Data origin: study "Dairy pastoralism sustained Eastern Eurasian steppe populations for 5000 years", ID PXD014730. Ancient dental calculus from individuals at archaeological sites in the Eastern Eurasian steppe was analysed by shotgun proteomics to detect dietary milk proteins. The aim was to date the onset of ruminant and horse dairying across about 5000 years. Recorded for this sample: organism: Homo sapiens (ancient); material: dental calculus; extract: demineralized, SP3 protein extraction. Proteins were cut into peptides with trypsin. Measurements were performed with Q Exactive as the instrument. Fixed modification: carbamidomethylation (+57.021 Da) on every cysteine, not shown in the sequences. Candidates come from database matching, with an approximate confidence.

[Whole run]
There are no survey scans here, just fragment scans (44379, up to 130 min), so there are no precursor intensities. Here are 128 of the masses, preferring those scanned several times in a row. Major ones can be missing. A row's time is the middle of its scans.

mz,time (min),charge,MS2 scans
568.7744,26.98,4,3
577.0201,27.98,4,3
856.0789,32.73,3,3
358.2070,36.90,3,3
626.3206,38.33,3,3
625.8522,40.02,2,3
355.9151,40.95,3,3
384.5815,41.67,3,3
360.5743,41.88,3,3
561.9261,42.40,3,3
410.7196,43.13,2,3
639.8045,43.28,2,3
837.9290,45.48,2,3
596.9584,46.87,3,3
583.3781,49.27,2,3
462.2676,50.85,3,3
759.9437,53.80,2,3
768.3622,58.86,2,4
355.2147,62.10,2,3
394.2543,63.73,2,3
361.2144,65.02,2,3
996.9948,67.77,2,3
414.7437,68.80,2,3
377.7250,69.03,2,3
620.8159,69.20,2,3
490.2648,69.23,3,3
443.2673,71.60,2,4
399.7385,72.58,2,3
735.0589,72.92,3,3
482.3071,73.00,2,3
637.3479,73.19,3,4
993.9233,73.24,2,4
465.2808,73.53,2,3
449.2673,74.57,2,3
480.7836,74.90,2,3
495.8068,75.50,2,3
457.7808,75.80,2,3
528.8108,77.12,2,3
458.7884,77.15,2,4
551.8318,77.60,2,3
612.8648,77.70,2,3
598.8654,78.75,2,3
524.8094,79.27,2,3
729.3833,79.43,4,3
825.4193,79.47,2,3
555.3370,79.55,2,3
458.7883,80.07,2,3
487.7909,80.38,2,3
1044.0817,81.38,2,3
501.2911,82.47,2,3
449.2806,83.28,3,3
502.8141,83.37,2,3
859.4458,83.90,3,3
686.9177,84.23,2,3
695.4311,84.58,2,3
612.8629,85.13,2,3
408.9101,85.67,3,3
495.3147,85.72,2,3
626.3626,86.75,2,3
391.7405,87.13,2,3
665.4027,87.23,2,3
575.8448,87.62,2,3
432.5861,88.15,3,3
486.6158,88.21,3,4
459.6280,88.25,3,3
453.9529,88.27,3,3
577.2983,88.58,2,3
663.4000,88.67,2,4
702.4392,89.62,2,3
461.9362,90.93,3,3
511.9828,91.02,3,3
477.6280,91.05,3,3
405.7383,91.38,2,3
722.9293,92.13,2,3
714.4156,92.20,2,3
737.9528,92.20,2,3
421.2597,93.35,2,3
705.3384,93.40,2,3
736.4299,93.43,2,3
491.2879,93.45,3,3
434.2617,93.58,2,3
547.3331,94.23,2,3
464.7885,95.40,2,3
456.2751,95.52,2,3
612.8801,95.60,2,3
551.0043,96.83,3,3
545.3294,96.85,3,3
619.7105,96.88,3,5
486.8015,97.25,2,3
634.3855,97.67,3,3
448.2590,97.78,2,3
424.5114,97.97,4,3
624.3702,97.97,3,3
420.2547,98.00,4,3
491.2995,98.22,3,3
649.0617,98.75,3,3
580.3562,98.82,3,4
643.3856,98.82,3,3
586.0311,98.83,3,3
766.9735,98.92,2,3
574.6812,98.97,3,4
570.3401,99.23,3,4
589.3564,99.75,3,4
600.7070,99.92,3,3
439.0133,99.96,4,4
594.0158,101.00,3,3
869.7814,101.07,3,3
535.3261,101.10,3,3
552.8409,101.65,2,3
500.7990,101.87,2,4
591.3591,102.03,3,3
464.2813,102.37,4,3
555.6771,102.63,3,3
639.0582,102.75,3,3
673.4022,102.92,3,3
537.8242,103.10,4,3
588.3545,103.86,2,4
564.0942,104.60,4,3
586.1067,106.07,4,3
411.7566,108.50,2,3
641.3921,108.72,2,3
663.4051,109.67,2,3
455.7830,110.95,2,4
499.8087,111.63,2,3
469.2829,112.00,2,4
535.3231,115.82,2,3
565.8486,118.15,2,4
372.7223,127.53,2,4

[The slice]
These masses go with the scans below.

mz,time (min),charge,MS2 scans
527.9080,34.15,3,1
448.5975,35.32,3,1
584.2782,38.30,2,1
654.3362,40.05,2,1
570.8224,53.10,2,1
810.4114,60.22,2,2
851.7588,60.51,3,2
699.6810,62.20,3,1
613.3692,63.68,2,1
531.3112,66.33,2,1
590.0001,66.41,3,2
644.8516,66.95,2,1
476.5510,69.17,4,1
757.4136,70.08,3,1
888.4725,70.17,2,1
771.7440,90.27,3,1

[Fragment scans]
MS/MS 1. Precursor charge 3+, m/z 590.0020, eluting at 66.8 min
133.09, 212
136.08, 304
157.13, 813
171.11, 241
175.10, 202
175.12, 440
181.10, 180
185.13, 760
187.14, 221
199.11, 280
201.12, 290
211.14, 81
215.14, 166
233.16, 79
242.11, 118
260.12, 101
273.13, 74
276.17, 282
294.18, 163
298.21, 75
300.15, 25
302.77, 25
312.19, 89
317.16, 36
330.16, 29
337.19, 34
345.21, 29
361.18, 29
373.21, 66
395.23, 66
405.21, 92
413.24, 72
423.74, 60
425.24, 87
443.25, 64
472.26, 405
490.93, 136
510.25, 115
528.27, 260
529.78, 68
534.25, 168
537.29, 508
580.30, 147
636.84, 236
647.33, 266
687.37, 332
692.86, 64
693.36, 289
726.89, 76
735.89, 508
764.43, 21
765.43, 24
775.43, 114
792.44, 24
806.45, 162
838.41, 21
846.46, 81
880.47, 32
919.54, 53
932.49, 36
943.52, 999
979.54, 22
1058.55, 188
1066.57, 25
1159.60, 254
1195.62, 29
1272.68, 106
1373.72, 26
Annotated peaks: no assignments
Potential peptides: no confident match

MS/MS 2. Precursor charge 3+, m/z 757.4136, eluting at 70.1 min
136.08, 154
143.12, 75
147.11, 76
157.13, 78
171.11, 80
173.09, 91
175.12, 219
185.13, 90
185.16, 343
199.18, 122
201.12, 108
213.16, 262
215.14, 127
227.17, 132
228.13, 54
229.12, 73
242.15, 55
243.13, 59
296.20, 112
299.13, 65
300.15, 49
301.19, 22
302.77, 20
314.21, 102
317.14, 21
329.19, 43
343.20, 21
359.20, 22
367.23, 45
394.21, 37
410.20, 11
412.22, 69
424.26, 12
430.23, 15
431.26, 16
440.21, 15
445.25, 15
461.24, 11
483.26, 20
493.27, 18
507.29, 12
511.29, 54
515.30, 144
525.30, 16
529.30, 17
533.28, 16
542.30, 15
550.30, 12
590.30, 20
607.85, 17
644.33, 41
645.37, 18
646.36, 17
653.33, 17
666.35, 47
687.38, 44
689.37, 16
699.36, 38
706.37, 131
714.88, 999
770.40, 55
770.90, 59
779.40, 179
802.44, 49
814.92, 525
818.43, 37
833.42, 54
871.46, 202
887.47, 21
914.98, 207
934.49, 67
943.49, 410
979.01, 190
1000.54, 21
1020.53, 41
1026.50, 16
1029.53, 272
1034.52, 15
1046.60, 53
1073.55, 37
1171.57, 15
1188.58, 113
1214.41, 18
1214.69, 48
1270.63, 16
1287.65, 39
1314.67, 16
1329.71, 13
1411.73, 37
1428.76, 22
Annotated peaks: no assignments
Potential peptides: unknown

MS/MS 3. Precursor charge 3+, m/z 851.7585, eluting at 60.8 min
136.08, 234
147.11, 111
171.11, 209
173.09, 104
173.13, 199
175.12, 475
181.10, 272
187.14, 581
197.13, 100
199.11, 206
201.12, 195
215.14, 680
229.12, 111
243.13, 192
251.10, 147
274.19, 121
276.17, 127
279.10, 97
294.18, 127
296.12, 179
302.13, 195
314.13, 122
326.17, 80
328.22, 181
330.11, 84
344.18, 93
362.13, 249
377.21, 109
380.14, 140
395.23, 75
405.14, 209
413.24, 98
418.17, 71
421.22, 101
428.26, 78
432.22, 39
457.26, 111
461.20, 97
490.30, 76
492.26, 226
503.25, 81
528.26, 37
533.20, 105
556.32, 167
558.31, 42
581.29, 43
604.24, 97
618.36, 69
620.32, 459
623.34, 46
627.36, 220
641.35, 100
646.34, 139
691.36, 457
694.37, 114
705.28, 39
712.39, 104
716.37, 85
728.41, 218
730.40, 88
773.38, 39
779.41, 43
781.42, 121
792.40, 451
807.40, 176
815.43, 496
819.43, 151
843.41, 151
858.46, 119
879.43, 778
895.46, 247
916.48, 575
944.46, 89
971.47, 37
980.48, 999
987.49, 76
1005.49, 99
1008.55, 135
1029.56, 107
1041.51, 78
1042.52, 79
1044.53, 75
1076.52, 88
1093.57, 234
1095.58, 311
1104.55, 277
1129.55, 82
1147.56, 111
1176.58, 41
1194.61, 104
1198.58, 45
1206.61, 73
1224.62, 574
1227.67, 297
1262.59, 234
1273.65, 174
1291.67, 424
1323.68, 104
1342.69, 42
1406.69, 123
Annotated peaks: 175.12 y1 +R, 274.19 y2 +V, 421.22 y3 +M[+15.9949], 492.26 y4 +A, 620.32 y5 +Q, 691.36 y6 +A, 792.40 y7 +T, 879.43 y8 +S, 980.48 y9 +T, 1093.57 y10 +L, 1194.61 y11 +T, 1291.67 y12 +P, 646.34 y12++, 1406.69 y13 +D, 215.14 b2 +TL, 328.22 b3 +L, 457.26 b4 +E, 558.31 b5 +T, 730.40 b7 +TA, 858.46 b8 +Q, 1005.49 b9 +M[+15.9949], 1076.52 b10 +A, 1147.56 b11 +A, 1262.59 b12 +D, 428.26 y4-CH4SO, 556.32 y5-CH4SO, 627.36 y6-CH4SO, 728.41 y7-CH4SO, 815.43 y8-CH4SO, 916.48 y9-CH4SO, 1029.56 y10-CH4SO, 1227.67 y12-CH4SO, 1273.65 y12-H2O, 1342.69 y13-CH4SO, 197.13 b2-H2O, 641.35 b6-H2O, 712.39 b7-H2O, 987.49 b9-H2O, 1129.55 b11-H2O, 187.14 a2, 171.11 internal PT-CO, 173.09 internal TA, 181.10 internal PT-H2O, 199.11 internal PT, 243.13 internal LE, 296.12 internal DPT-H2O, 314.13 internal DPT, 326.17 internal LET-H2O, 344.18 internal LET, 405.14 internal M[+15.9949]AAD, 413.24 internal PTLT, 418.17 internal AQM[+15.9949]A
Potential peptides:
1. TLLETTAQM[+15.9949]AADPTLTSTAQAM[+15.9949]VR (99%)

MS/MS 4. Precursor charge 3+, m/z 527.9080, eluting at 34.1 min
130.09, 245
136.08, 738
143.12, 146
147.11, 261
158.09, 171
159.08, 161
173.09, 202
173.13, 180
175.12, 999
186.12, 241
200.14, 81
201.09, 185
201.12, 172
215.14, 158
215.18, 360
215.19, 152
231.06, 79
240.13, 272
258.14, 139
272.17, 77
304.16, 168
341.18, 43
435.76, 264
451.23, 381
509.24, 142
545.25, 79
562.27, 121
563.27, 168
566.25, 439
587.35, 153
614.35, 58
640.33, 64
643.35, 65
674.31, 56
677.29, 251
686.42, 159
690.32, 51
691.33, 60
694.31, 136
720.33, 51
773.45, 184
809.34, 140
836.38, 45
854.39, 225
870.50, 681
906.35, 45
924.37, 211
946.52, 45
Annotated peaks: 175.12 y1 +R, 304.16 y2 +E, 451.23 y3 +F, 566.25 y4 +D, 694.31 y5 +Q, 809.34 y6 +D, 924.37 y7 +D, 258.14 b2 +EK, 545.25 b5 +ESA, 158.09 y1-NH3, 677.29 y5-NH3, 906.35 y7-H2O, 240.13 b2-H2O, 640.33 b6-H2O
Potential peptides:
1. EKESAIDDQDFER (99%)

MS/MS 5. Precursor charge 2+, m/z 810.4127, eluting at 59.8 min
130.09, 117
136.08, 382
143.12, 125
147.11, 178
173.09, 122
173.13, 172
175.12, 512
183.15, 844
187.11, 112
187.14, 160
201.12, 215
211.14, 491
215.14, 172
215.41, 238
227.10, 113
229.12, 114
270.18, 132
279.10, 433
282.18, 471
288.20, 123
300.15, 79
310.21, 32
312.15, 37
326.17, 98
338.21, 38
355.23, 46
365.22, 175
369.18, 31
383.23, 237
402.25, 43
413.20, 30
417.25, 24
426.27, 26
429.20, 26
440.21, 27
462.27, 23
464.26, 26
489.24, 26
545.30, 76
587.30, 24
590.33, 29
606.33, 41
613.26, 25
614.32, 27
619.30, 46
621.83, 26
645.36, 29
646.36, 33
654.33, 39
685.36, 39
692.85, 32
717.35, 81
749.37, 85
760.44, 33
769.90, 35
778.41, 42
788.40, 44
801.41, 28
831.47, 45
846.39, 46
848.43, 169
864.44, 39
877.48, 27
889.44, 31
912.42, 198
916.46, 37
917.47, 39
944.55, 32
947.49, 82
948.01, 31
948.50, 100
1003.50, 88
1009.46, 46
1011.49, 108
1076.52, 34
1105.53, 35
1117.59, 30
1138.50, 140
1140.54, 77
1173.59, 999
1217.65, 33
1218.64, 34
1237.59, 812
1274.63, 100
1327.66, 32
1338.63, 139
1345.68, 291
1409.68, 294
Annotated peaks: 175.12 y1 +R, 402.25 y3 +LN, 749.37 y6 +AEM[+15.9949], 912.42 y7 +Y, 1011.49 y8 +V, 1140.54 y9 +E, 1237.59 y10 +P, 619.30 y10++, 1338.63 y11 +T, 1409.68 y12 +A, 211.14 b2 +PI, 282.18 b3 +A, 383.23 b4 +T, 614.32 y5-CH4SO, 685.36 y6-CH4SO, 848.43 y7-CH4SO, 947.49 y8-CH4SO, 1173.59 y10-CH4SO, 1274.63 y11-CH4SO, 1345.68 y12-CH4SO, 365.22 b4-H2O, 462.27 b5-H2O, 183.15 a2, 355.23 a4, 778.41 precursor-CH4SO++, 801.41 precursor-H2O++, 173.09 internal AT, 201.12 internal EV-CO, 227.10 internal PE, 229.12 internal EV, 326.17 internal PEV, 136.08 immonium Y
Potential peptides:
1. PIATPEVYAEM[+15.9949]LNR (99%)

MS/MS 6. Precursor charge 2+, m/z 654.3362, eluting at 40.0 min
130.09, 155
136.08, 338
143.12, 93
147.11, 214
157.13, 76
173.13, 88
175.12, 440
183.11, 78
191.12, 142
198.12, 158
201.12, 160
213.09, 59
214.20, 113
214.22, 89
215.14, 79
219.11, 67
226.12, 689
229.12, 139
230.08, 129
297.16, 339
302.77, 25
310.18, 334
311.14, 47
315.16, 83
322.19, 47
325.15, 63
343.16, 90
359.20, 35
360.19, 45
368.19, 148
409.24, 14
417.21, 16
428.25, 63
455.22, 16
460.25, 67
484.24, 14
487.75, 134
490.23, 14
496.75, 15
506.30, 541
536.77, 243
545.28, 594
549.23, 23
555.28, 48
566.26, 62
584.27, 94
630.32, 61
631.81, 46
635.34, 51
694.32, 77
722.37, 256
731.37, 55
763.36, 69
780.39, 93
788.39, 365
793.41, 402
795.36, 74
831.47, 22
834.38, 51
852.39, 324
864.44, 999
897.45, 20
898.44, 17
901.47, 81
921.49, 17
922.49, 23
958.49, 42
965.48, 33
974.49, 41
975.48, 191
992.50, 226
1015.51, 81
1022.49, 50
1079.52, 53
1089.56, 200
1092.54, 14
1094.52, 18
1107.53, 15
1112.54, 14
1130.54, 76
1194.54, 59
Annotated peaks: no assignments
Potential peptides: unknown

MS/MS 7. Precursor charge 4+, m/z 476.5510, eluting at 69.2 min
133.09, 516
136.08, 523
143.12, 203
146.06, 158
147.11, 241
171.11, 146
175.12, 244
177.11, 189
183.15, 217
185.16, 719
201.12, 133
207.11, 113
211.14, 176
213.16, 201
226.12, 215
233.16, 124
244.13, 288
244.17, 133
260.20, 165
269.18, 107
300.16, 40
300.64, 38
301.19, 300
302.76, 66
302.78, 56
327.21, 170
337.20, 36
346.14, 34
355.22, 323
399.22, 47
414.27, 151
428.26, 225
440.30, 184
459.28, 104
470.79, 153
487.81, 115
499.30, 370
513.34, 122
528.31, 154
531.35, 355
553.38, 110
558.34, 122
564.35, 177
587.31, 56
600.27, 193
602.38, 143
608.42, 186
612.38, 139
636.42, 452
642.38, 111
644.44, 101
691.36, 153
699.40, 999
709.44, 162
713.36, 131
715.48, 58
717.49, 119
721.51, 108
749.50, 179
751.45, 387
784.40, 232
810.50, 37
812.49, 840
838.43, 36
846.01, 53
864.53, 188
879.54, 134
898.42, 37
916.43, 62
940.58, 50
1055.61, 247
Annotated peaks: 147.11 y1 +K, 244.17 y2 +P, 301.19 y3 +G, 414.27 y4 +I, 513.34 y5 +V, 642.38 y6 +E, 699.40 y7 +G, 812.49 y8 +I, 940.58 y9 +K, 470.79 y9++, 1055.61 y10 +D, 528.31 y10++, 810.50 y15++, 846.01 y16++ +A, 564.35 y16+++, 213.16 b2 +VL, 749.50 b7, 185.16 a2, 721.51 a7, 300.16 internal IGE, 327.21 internal AVR, 399.22 internal IGEV, 440.30 internal LAVR
Potential peptides:
1. VLAVRIPVDKIGEVIGPK (99%)

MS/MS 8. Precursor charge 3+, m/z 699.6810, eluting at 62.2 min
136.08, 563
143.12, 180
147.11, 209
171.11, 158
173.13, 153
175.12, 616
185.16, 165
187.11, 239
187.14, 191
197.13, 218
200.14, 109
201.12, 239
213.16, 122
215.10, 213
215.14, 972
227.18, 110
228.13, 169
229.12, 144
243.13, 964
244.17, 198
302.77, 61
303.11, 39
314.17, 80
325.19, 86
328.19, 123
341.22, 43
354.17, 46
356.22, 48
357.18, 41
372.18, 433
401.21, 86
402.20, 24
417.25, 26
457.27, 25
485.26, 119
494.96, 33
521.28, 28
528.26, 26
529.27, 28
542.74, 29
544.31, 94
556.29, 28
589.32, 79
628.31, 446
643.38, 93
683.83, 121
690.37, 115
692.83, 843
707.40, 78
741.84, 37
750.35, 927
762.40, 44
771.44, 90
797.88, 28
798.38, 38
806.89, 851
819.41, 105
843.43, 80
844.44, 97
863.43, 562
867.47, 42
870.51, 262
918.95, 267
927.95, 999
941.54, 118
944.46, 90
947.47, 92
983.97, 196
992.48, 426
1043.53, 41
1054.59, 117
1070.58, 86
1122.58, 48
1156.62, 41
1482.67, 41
Annotated peaks: 175.12 y1 +R, 707.40 y6, 556.29 y9++ +FQE, 628.31 y11++ +GS, 692.83 y12++ +E, 750.35 y13++ +D, 806.89 y14++ +I, 863.43 y15++ +L, 927.95 y16++ +E, 992.48 y17++ +E, 243.13 b2 +IE, 372.18 b3 +E, 485.26 b4 +L, 589.32 y5-NH3, 690.37 y6-NH3, 819.41 y7-NH3, 947.47 y8-NH3, 683.83 y12-H2O++, 1482.67 y13-NH3, 741.84 y13-NH3++, 797.88 y14-H2O++, 798.38 y14-NH3++, 918.95 y16-H2O++, 354.17 b3-H2O, 215.14 a2, 457.27 a4, 201.12 internal ID-CO, 227.18 internal LI, 229.12 internal ID, 356.22 internal ELI
Potential peptides:
1. IEELIDEGSFQETGAFRR (99%)

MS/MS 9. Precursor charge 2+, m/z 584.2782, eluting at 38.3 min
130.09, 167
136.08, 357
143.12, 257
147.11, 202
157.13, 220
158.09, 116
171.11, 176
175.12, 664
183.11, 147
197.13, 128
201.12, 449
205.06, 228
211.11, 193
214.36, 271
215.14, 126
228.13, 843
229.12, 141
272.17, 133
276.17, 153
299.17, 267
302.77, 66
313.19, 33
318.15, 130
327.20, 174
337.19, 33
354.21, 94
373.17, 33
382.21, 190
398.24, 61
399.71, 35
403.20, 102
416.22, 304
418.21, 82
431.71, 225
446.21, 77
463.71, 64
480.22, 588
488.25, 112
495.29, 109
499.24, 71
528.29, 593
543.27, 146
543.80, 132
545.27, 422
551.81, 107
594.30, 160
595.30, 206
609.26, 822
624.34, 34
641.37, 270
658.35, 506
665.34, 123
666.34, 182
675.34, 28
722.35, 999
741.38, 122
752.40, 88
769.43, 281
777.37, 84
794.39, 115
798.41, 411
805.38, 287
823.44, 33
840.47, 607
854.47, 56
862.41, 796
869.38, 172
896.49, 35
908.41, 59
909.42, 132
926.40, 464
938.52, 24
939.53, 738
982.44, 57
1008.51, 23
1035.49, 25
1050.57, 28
Annotated peaks: 175.12 y1 +R, 276.17 y2 +T, 480.22 y4 +GM[+15.9949], 609.26 y5 +E, 722.35 y6 +L, 869.38 y7 +M[+15.9949], 926.40 y8 +G, 463.71 y8++, 299.17 b4, 446.21 b5 +M[+15.9949], 158.09 y1-NH3, 416.22 y4-CH4SO, 545.27 y5-CH4SO, 658.35 y6-CH4SO, 805.38 y7-CH4SO, 862.41 y8-CH4SO, 431.71 y8-CH4SO++, 382.21 b5-CH4SO, 495.29 b6-CH4SO, 624.34 b7-CH4SO, 418.21 a5, 228.13 internal GLG, 318.15 internal LGM[+15.9949]
Potential peptides:
1. AGLGM[+15.9949]LEGM[+15.9949]TR (99%)

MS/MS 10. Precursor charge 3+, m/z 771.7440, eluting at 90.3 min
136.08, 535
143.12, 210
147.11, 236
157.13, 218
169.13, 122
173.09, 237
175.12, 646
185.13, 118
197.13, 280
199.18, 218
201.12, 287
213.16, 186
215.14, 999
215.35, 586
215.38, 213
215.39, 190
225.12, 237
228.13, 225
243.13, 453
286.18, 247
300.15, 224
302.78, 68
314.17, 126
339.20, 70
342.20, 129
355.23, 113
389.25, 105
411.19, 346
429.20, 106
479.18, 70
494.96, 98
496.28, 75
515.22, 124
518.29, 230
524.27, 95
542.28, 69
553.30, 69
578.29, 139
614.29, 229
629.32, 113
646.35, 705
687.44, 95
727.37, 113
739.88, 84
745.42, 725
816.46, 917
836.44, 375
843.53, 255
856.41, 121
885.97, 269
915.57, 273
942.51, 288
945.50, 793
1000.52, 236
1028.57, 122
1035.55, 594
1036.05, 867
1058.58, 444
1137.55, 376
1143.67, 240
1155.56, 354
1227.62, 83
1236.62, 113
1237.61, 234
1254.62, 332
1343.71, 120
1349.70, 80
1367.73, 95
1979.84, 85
Annotated peaks: 175.12 y1 +R, 389.25 y3 +LT, 518.29 y4 +E, 646.35 y5 +Q, 745.42 y6 +V, 816.46 y7 +A, 945.50 y8 +E, 1058.58 y9 +L, 1343.71 y12 +GEV, 836.44 y15++ +GRD, 885.97 y16++ +V, 942.51 y17++ +L, 1035.55 y19++ +AD, 243.13 b2 +EL, 314.17 b3 +A, 429.20 b4 +D, 542.28 b5 +L, 1155.56 b11, 578.29 b11++, 1254.62 b12 +V, 629.32 y5-NH3, 225.12 b2-H2O, 411.19 b4-H2O, 524.27 b5-H2O, 1137.55 b11-H2O, 1236.62 b12-H2O, 1237.61 b12-NH3, 1349.70 b13-H2O, 739.88 b14-H2O++, 215.14 a2, 286.18 a3, 157.13 internal LA-CO, 185.13 internal LA, 213.16 internal LV, 228.13 internal VQ, 300.15 internal LAD, 342.20 internal EVL, 1036.05 y19++ isotope
Potential peptides:
1. ELADLVGRDGEVLEAVQELTR with an M+1 precursor (99%)

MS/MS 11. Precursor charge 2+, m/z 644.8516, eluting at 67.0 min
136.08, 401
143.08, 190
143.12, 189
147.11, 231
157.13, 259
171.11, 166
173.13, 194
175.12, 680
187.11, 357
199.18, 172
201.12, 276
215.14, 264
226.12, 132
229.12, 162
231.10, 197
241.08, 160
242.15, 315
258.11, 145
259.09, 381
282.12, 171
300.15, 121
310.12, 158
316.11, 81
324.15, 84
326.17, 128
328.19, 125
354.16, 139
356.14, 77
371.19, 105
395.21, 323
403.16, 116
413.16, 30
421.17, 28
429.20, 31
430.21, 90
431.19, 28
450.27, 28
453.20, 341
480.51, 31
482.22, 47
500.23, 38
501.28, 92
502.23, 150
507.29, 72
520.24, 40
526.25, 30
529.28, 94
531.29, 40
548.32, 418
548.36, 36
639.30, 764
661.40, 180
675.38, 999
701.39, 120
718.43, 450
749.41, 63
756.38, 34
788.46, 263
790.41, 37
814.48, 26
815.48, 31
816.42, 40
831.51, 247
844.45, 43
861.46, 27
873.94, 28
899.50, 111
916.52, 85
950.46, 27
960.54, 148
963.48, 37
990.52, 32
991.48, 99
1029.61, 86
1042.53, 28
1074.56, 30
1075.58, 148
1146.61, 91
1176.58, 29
Annotated peaks: 147.11 y1 +K, 450.27 y4 +FGV, 507.29 y5 +G, 675.38 y7 +PA, 788.46 y8 +I, 916.52 y9 +Q, 1029.61 y10 +I, 259.09 b2 +EE, 500.23 b4 +IQ, 899.50 y9-NH3, 241.08 b2-H2O, 354.16 b3-H2O, 482.22 b4-H2O, 231.10 a2, 226.12 internal PAG, 371.19 internal EIQ, 430.21 internal PAGFG, 529.28 internal PAGFGV
Potential peptides:
1. EEIQIPAGFGVK with an M+1 precursor (99%)

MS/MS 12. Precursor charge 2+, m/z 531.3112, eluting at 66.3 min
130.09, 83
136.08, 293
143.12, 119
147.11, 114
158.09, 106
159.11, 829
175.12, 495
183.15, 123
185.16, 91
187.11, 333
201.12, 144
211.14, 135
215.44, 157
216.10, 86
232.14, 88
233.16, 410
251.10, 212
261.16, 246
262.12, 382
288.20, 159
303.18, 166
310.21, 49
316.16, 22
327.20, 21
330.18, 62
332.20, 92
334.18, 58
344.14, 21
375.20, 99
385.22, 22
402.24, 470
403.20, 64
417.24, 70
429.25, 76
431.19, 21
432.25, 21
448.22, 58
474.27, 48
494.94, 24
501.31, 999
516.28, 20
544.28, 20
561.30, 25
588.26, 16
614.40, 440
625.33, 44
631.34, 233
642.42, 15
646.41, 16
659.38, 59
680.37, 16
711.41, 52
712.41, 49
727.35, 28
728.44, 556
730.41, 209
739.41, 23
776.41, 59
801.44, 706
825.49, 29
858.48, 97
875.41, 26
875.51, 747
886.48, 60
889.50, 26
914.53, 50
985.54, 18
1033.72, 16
Annotated peaks: 175.12 y1 +R, 232.14 y2 +G, 303.18 y3 +A, 402.24 y4 +V, 501.31 y5 +V, 614.40 y6 +I, 728.44 y7 +N, 875.51 y8 +F, 187.11 b2 +SV, 334.18 b3 +F, 448.22 b4 +N, 561.30 b5 +I, 158.09 y1-NH3, 385.22 y4-NH3, 711.41 y7-NH3, 858.48 y8-NH3, 316.16 b3-H2O, 431.19 b4-NH3, 544.28 b5-NH3, 159.11 a2, 262.12 internal FN, 327.20 internal NIV, 375.20 internal FNI, 474.27 internal VFNI
Potential peptides:
1. SVFNIVVAGR (99%)

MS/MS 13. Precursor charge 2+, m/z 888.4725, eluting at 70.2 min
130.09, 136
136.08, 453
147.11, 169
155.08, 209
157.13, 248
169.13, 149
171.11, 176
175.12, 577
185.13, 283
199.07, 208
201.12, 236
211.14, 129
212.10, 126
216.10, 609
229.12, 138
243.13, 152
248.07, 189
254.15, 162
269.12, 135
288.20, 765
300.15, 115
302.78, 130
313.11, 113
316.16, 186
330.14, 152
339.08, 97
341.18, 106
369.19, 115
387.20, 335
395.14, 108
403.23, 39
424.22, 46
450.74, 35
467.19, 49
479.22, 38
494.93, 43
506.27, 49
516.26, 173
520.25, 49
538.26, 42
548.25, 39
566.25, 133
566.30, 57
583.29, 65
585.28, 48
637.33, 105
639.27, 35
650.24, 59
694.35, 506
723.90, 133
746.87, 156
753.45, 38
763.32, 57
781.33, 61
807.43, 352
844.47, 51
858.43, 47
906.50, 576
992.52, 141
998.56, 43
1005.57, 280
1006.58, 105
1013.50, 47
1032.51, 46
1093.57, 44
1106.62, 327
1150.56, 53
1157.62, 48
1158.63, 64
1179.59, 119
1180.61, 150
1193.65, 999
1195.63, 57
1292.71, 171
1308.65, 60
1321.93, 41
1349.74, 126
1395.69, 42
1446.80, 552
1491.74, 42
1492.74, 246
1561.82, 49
Annotated peaks: 175.12 y1 +R, 288.20 y2 +L, 403.23 y3 +D, 566.30 y4 +Y, 637.33 y5 +A, 694.35 y6 +G, 807.43 y7 +L, 906.50 y8 +V, 1005.57 y9 +V, 1106.62 y10 +T, 1193.65 y11 +S, 1292.71 y12 +V, 1349.74 y13 +G, 1446.80 y14 +P, 723.90 y14++, 216.10 b2 +SQ, 330.14 b3 +N, 583.29 b6 +PGV, 199.07 b2-NH3, 313.11 b3-NH3, 467.19 b5-NH3, 566.25 b6-NH3, 155.08 internal PG, 171.11 internal LG, 201.12 internal TV, 212.10 internal NP, 229.12 internal DL, 254.15 internal PGV, 269.12 internal NPG, 341.18 internal PGVS, 136.08 immonium Y
Potential peptides:
1. SQNPGVSTVVLGAYDLR (99%)

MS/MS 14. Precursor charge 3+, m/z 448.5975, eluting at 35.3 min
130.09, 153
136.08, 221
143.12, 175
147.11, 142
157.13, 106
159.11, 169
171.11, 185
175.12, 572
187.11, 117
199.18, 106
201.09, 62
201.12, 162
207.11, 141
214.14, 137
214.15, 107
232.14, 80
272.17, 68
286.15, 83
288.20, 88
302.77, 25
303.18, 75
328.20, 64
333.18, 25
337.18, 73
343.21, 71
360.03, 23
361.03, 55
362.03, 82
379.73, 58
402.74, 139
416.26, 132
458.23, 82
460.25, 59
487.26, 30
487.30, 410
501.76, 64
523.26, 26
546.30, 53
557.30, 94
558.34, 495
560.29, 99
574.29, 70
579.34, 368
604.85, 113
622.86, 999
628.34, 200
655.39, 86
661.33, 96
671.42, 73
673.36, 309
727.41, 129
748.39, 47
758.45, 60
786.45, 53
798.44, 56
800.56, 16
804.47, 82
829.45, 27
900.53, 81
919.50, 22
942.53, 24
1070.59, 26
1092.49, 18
Annotated peaks: 175.12 y1 +R, 303.18 y2 +Q, 416.26 y3 +L, 487.30 y4 +A, 558.34 y5 +A, 671.42 y6 +I, 900.53 y8 +TQ, 579.34 y10++ +TR, 622.86 y11++ +S, 187.11 b2 +VS, 673.36 b6, 337.18 b6++, 786.45 b7 +I, 286.15 y2-NH3, 159.11 a2, 758.45 a7, 487.26 internal TRTQ
Potential peptides:
1. VSTRTQIAALQR (99%)

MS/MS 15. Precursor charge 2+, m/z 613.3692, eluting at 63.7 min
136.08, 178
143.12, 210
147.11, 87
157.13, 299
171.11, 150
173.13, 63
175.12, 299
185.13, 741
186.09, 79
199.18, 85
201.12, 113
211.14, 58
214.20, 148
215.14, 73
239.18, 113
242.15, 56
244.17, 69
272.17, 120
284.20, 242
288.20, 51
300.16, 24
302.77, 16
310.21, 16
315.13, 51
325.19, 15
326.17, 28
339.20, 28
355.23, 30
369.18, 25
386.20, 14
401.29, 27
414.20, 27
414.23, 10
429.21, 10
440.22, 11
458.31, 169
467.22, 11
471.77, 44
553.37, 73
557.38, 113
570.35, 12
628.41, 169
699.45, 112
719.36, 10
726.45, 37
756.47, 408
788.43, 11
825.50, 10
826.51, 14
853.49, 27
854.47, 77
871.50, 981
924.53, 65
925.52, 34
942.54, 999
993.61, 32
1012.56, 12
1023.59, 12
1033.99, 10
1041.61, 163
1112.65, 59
Annotated peaks: no assignments
Potential peptides: not identified

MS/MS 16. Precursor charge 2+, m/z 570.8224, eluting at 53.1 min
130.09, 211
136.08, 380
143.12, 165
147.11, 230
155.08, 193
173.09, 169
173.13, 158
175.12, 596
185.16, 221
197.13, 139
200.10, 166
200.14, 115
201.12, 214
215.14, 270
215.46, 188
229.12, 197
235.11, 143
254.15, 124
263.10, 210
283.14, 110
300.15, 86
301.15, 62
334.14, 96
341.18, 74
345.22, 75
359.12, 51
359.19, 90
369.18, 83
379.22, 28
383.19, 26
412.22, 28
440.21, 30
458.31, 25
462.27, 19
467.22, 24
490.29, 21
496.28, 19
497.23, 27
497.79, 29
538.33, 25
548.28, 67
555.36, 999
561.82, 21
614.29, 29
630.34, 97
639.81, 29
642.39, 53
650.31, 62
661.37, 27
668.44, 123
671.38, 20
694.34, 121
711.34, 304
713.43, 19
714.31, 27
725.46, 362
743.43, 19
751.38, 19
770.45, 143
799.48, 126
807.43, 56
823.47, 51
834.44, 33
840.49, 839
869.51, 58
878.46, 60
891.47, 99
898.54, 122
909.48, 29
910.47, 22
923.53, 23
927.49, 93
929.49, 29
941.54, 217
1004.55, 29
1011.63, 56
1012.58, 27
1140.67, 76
Annotated peaks: 175.12 y1 +R, 345.22 y3 +AV, 458.31 y4 +L, 555.36 y5 +P, 668.44 y6 +L, 725.46 y7 +G, 840.49 y8 +D, 941.54 y9 +T, 1012.58 y10 +A, 200.10 b3 +AGA, 301.15 b4 +T, 538.33 y5-NH3, 823.47 y8-NH3, 923.53 y9-H2O, 462.27 y9-H2O++, 497.79 y10-H2O++, 283.14 b4-H2O, 561.82 precursor-H2O++, 383.19 internal DGLP
Potential peptides:
1. AGATDGLPLAVR (99%)

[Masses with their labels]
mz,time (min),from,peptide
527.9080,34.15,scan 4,EKESAIDDQDFER
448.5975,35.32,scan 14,VSTRTQIAALQR
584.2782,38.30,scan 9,AGLGM[+15.9949]LEGM[+15.9949]TR
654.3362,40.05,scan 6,unknown
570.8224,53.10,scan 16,AGATDGLPLAVR
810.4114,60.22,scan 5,PIATPEVYAEM[+15.9949]LNR
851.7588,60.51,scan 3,TLLETTAQM[+15.9949]AADPTLTSTAQAM[+15.9949]VR
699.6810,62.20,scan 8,IEELIDEGSFQETGAFRR
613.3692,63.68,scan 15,unknown
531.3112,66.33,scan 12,SVFNIVVAGR
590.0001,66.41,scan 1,unknown
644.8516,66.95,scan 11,EEIQIPAGFGVK with an M+1 precursor
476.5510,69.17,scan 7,VLAVRIPVDKIGEVIGPK
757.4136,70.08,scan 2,unknown
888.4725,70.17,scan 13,SQNPGVSTVVLGAYDLR
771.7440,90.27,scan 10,ELADLVGRDGEVLEAVQELTR with an M+1 precursor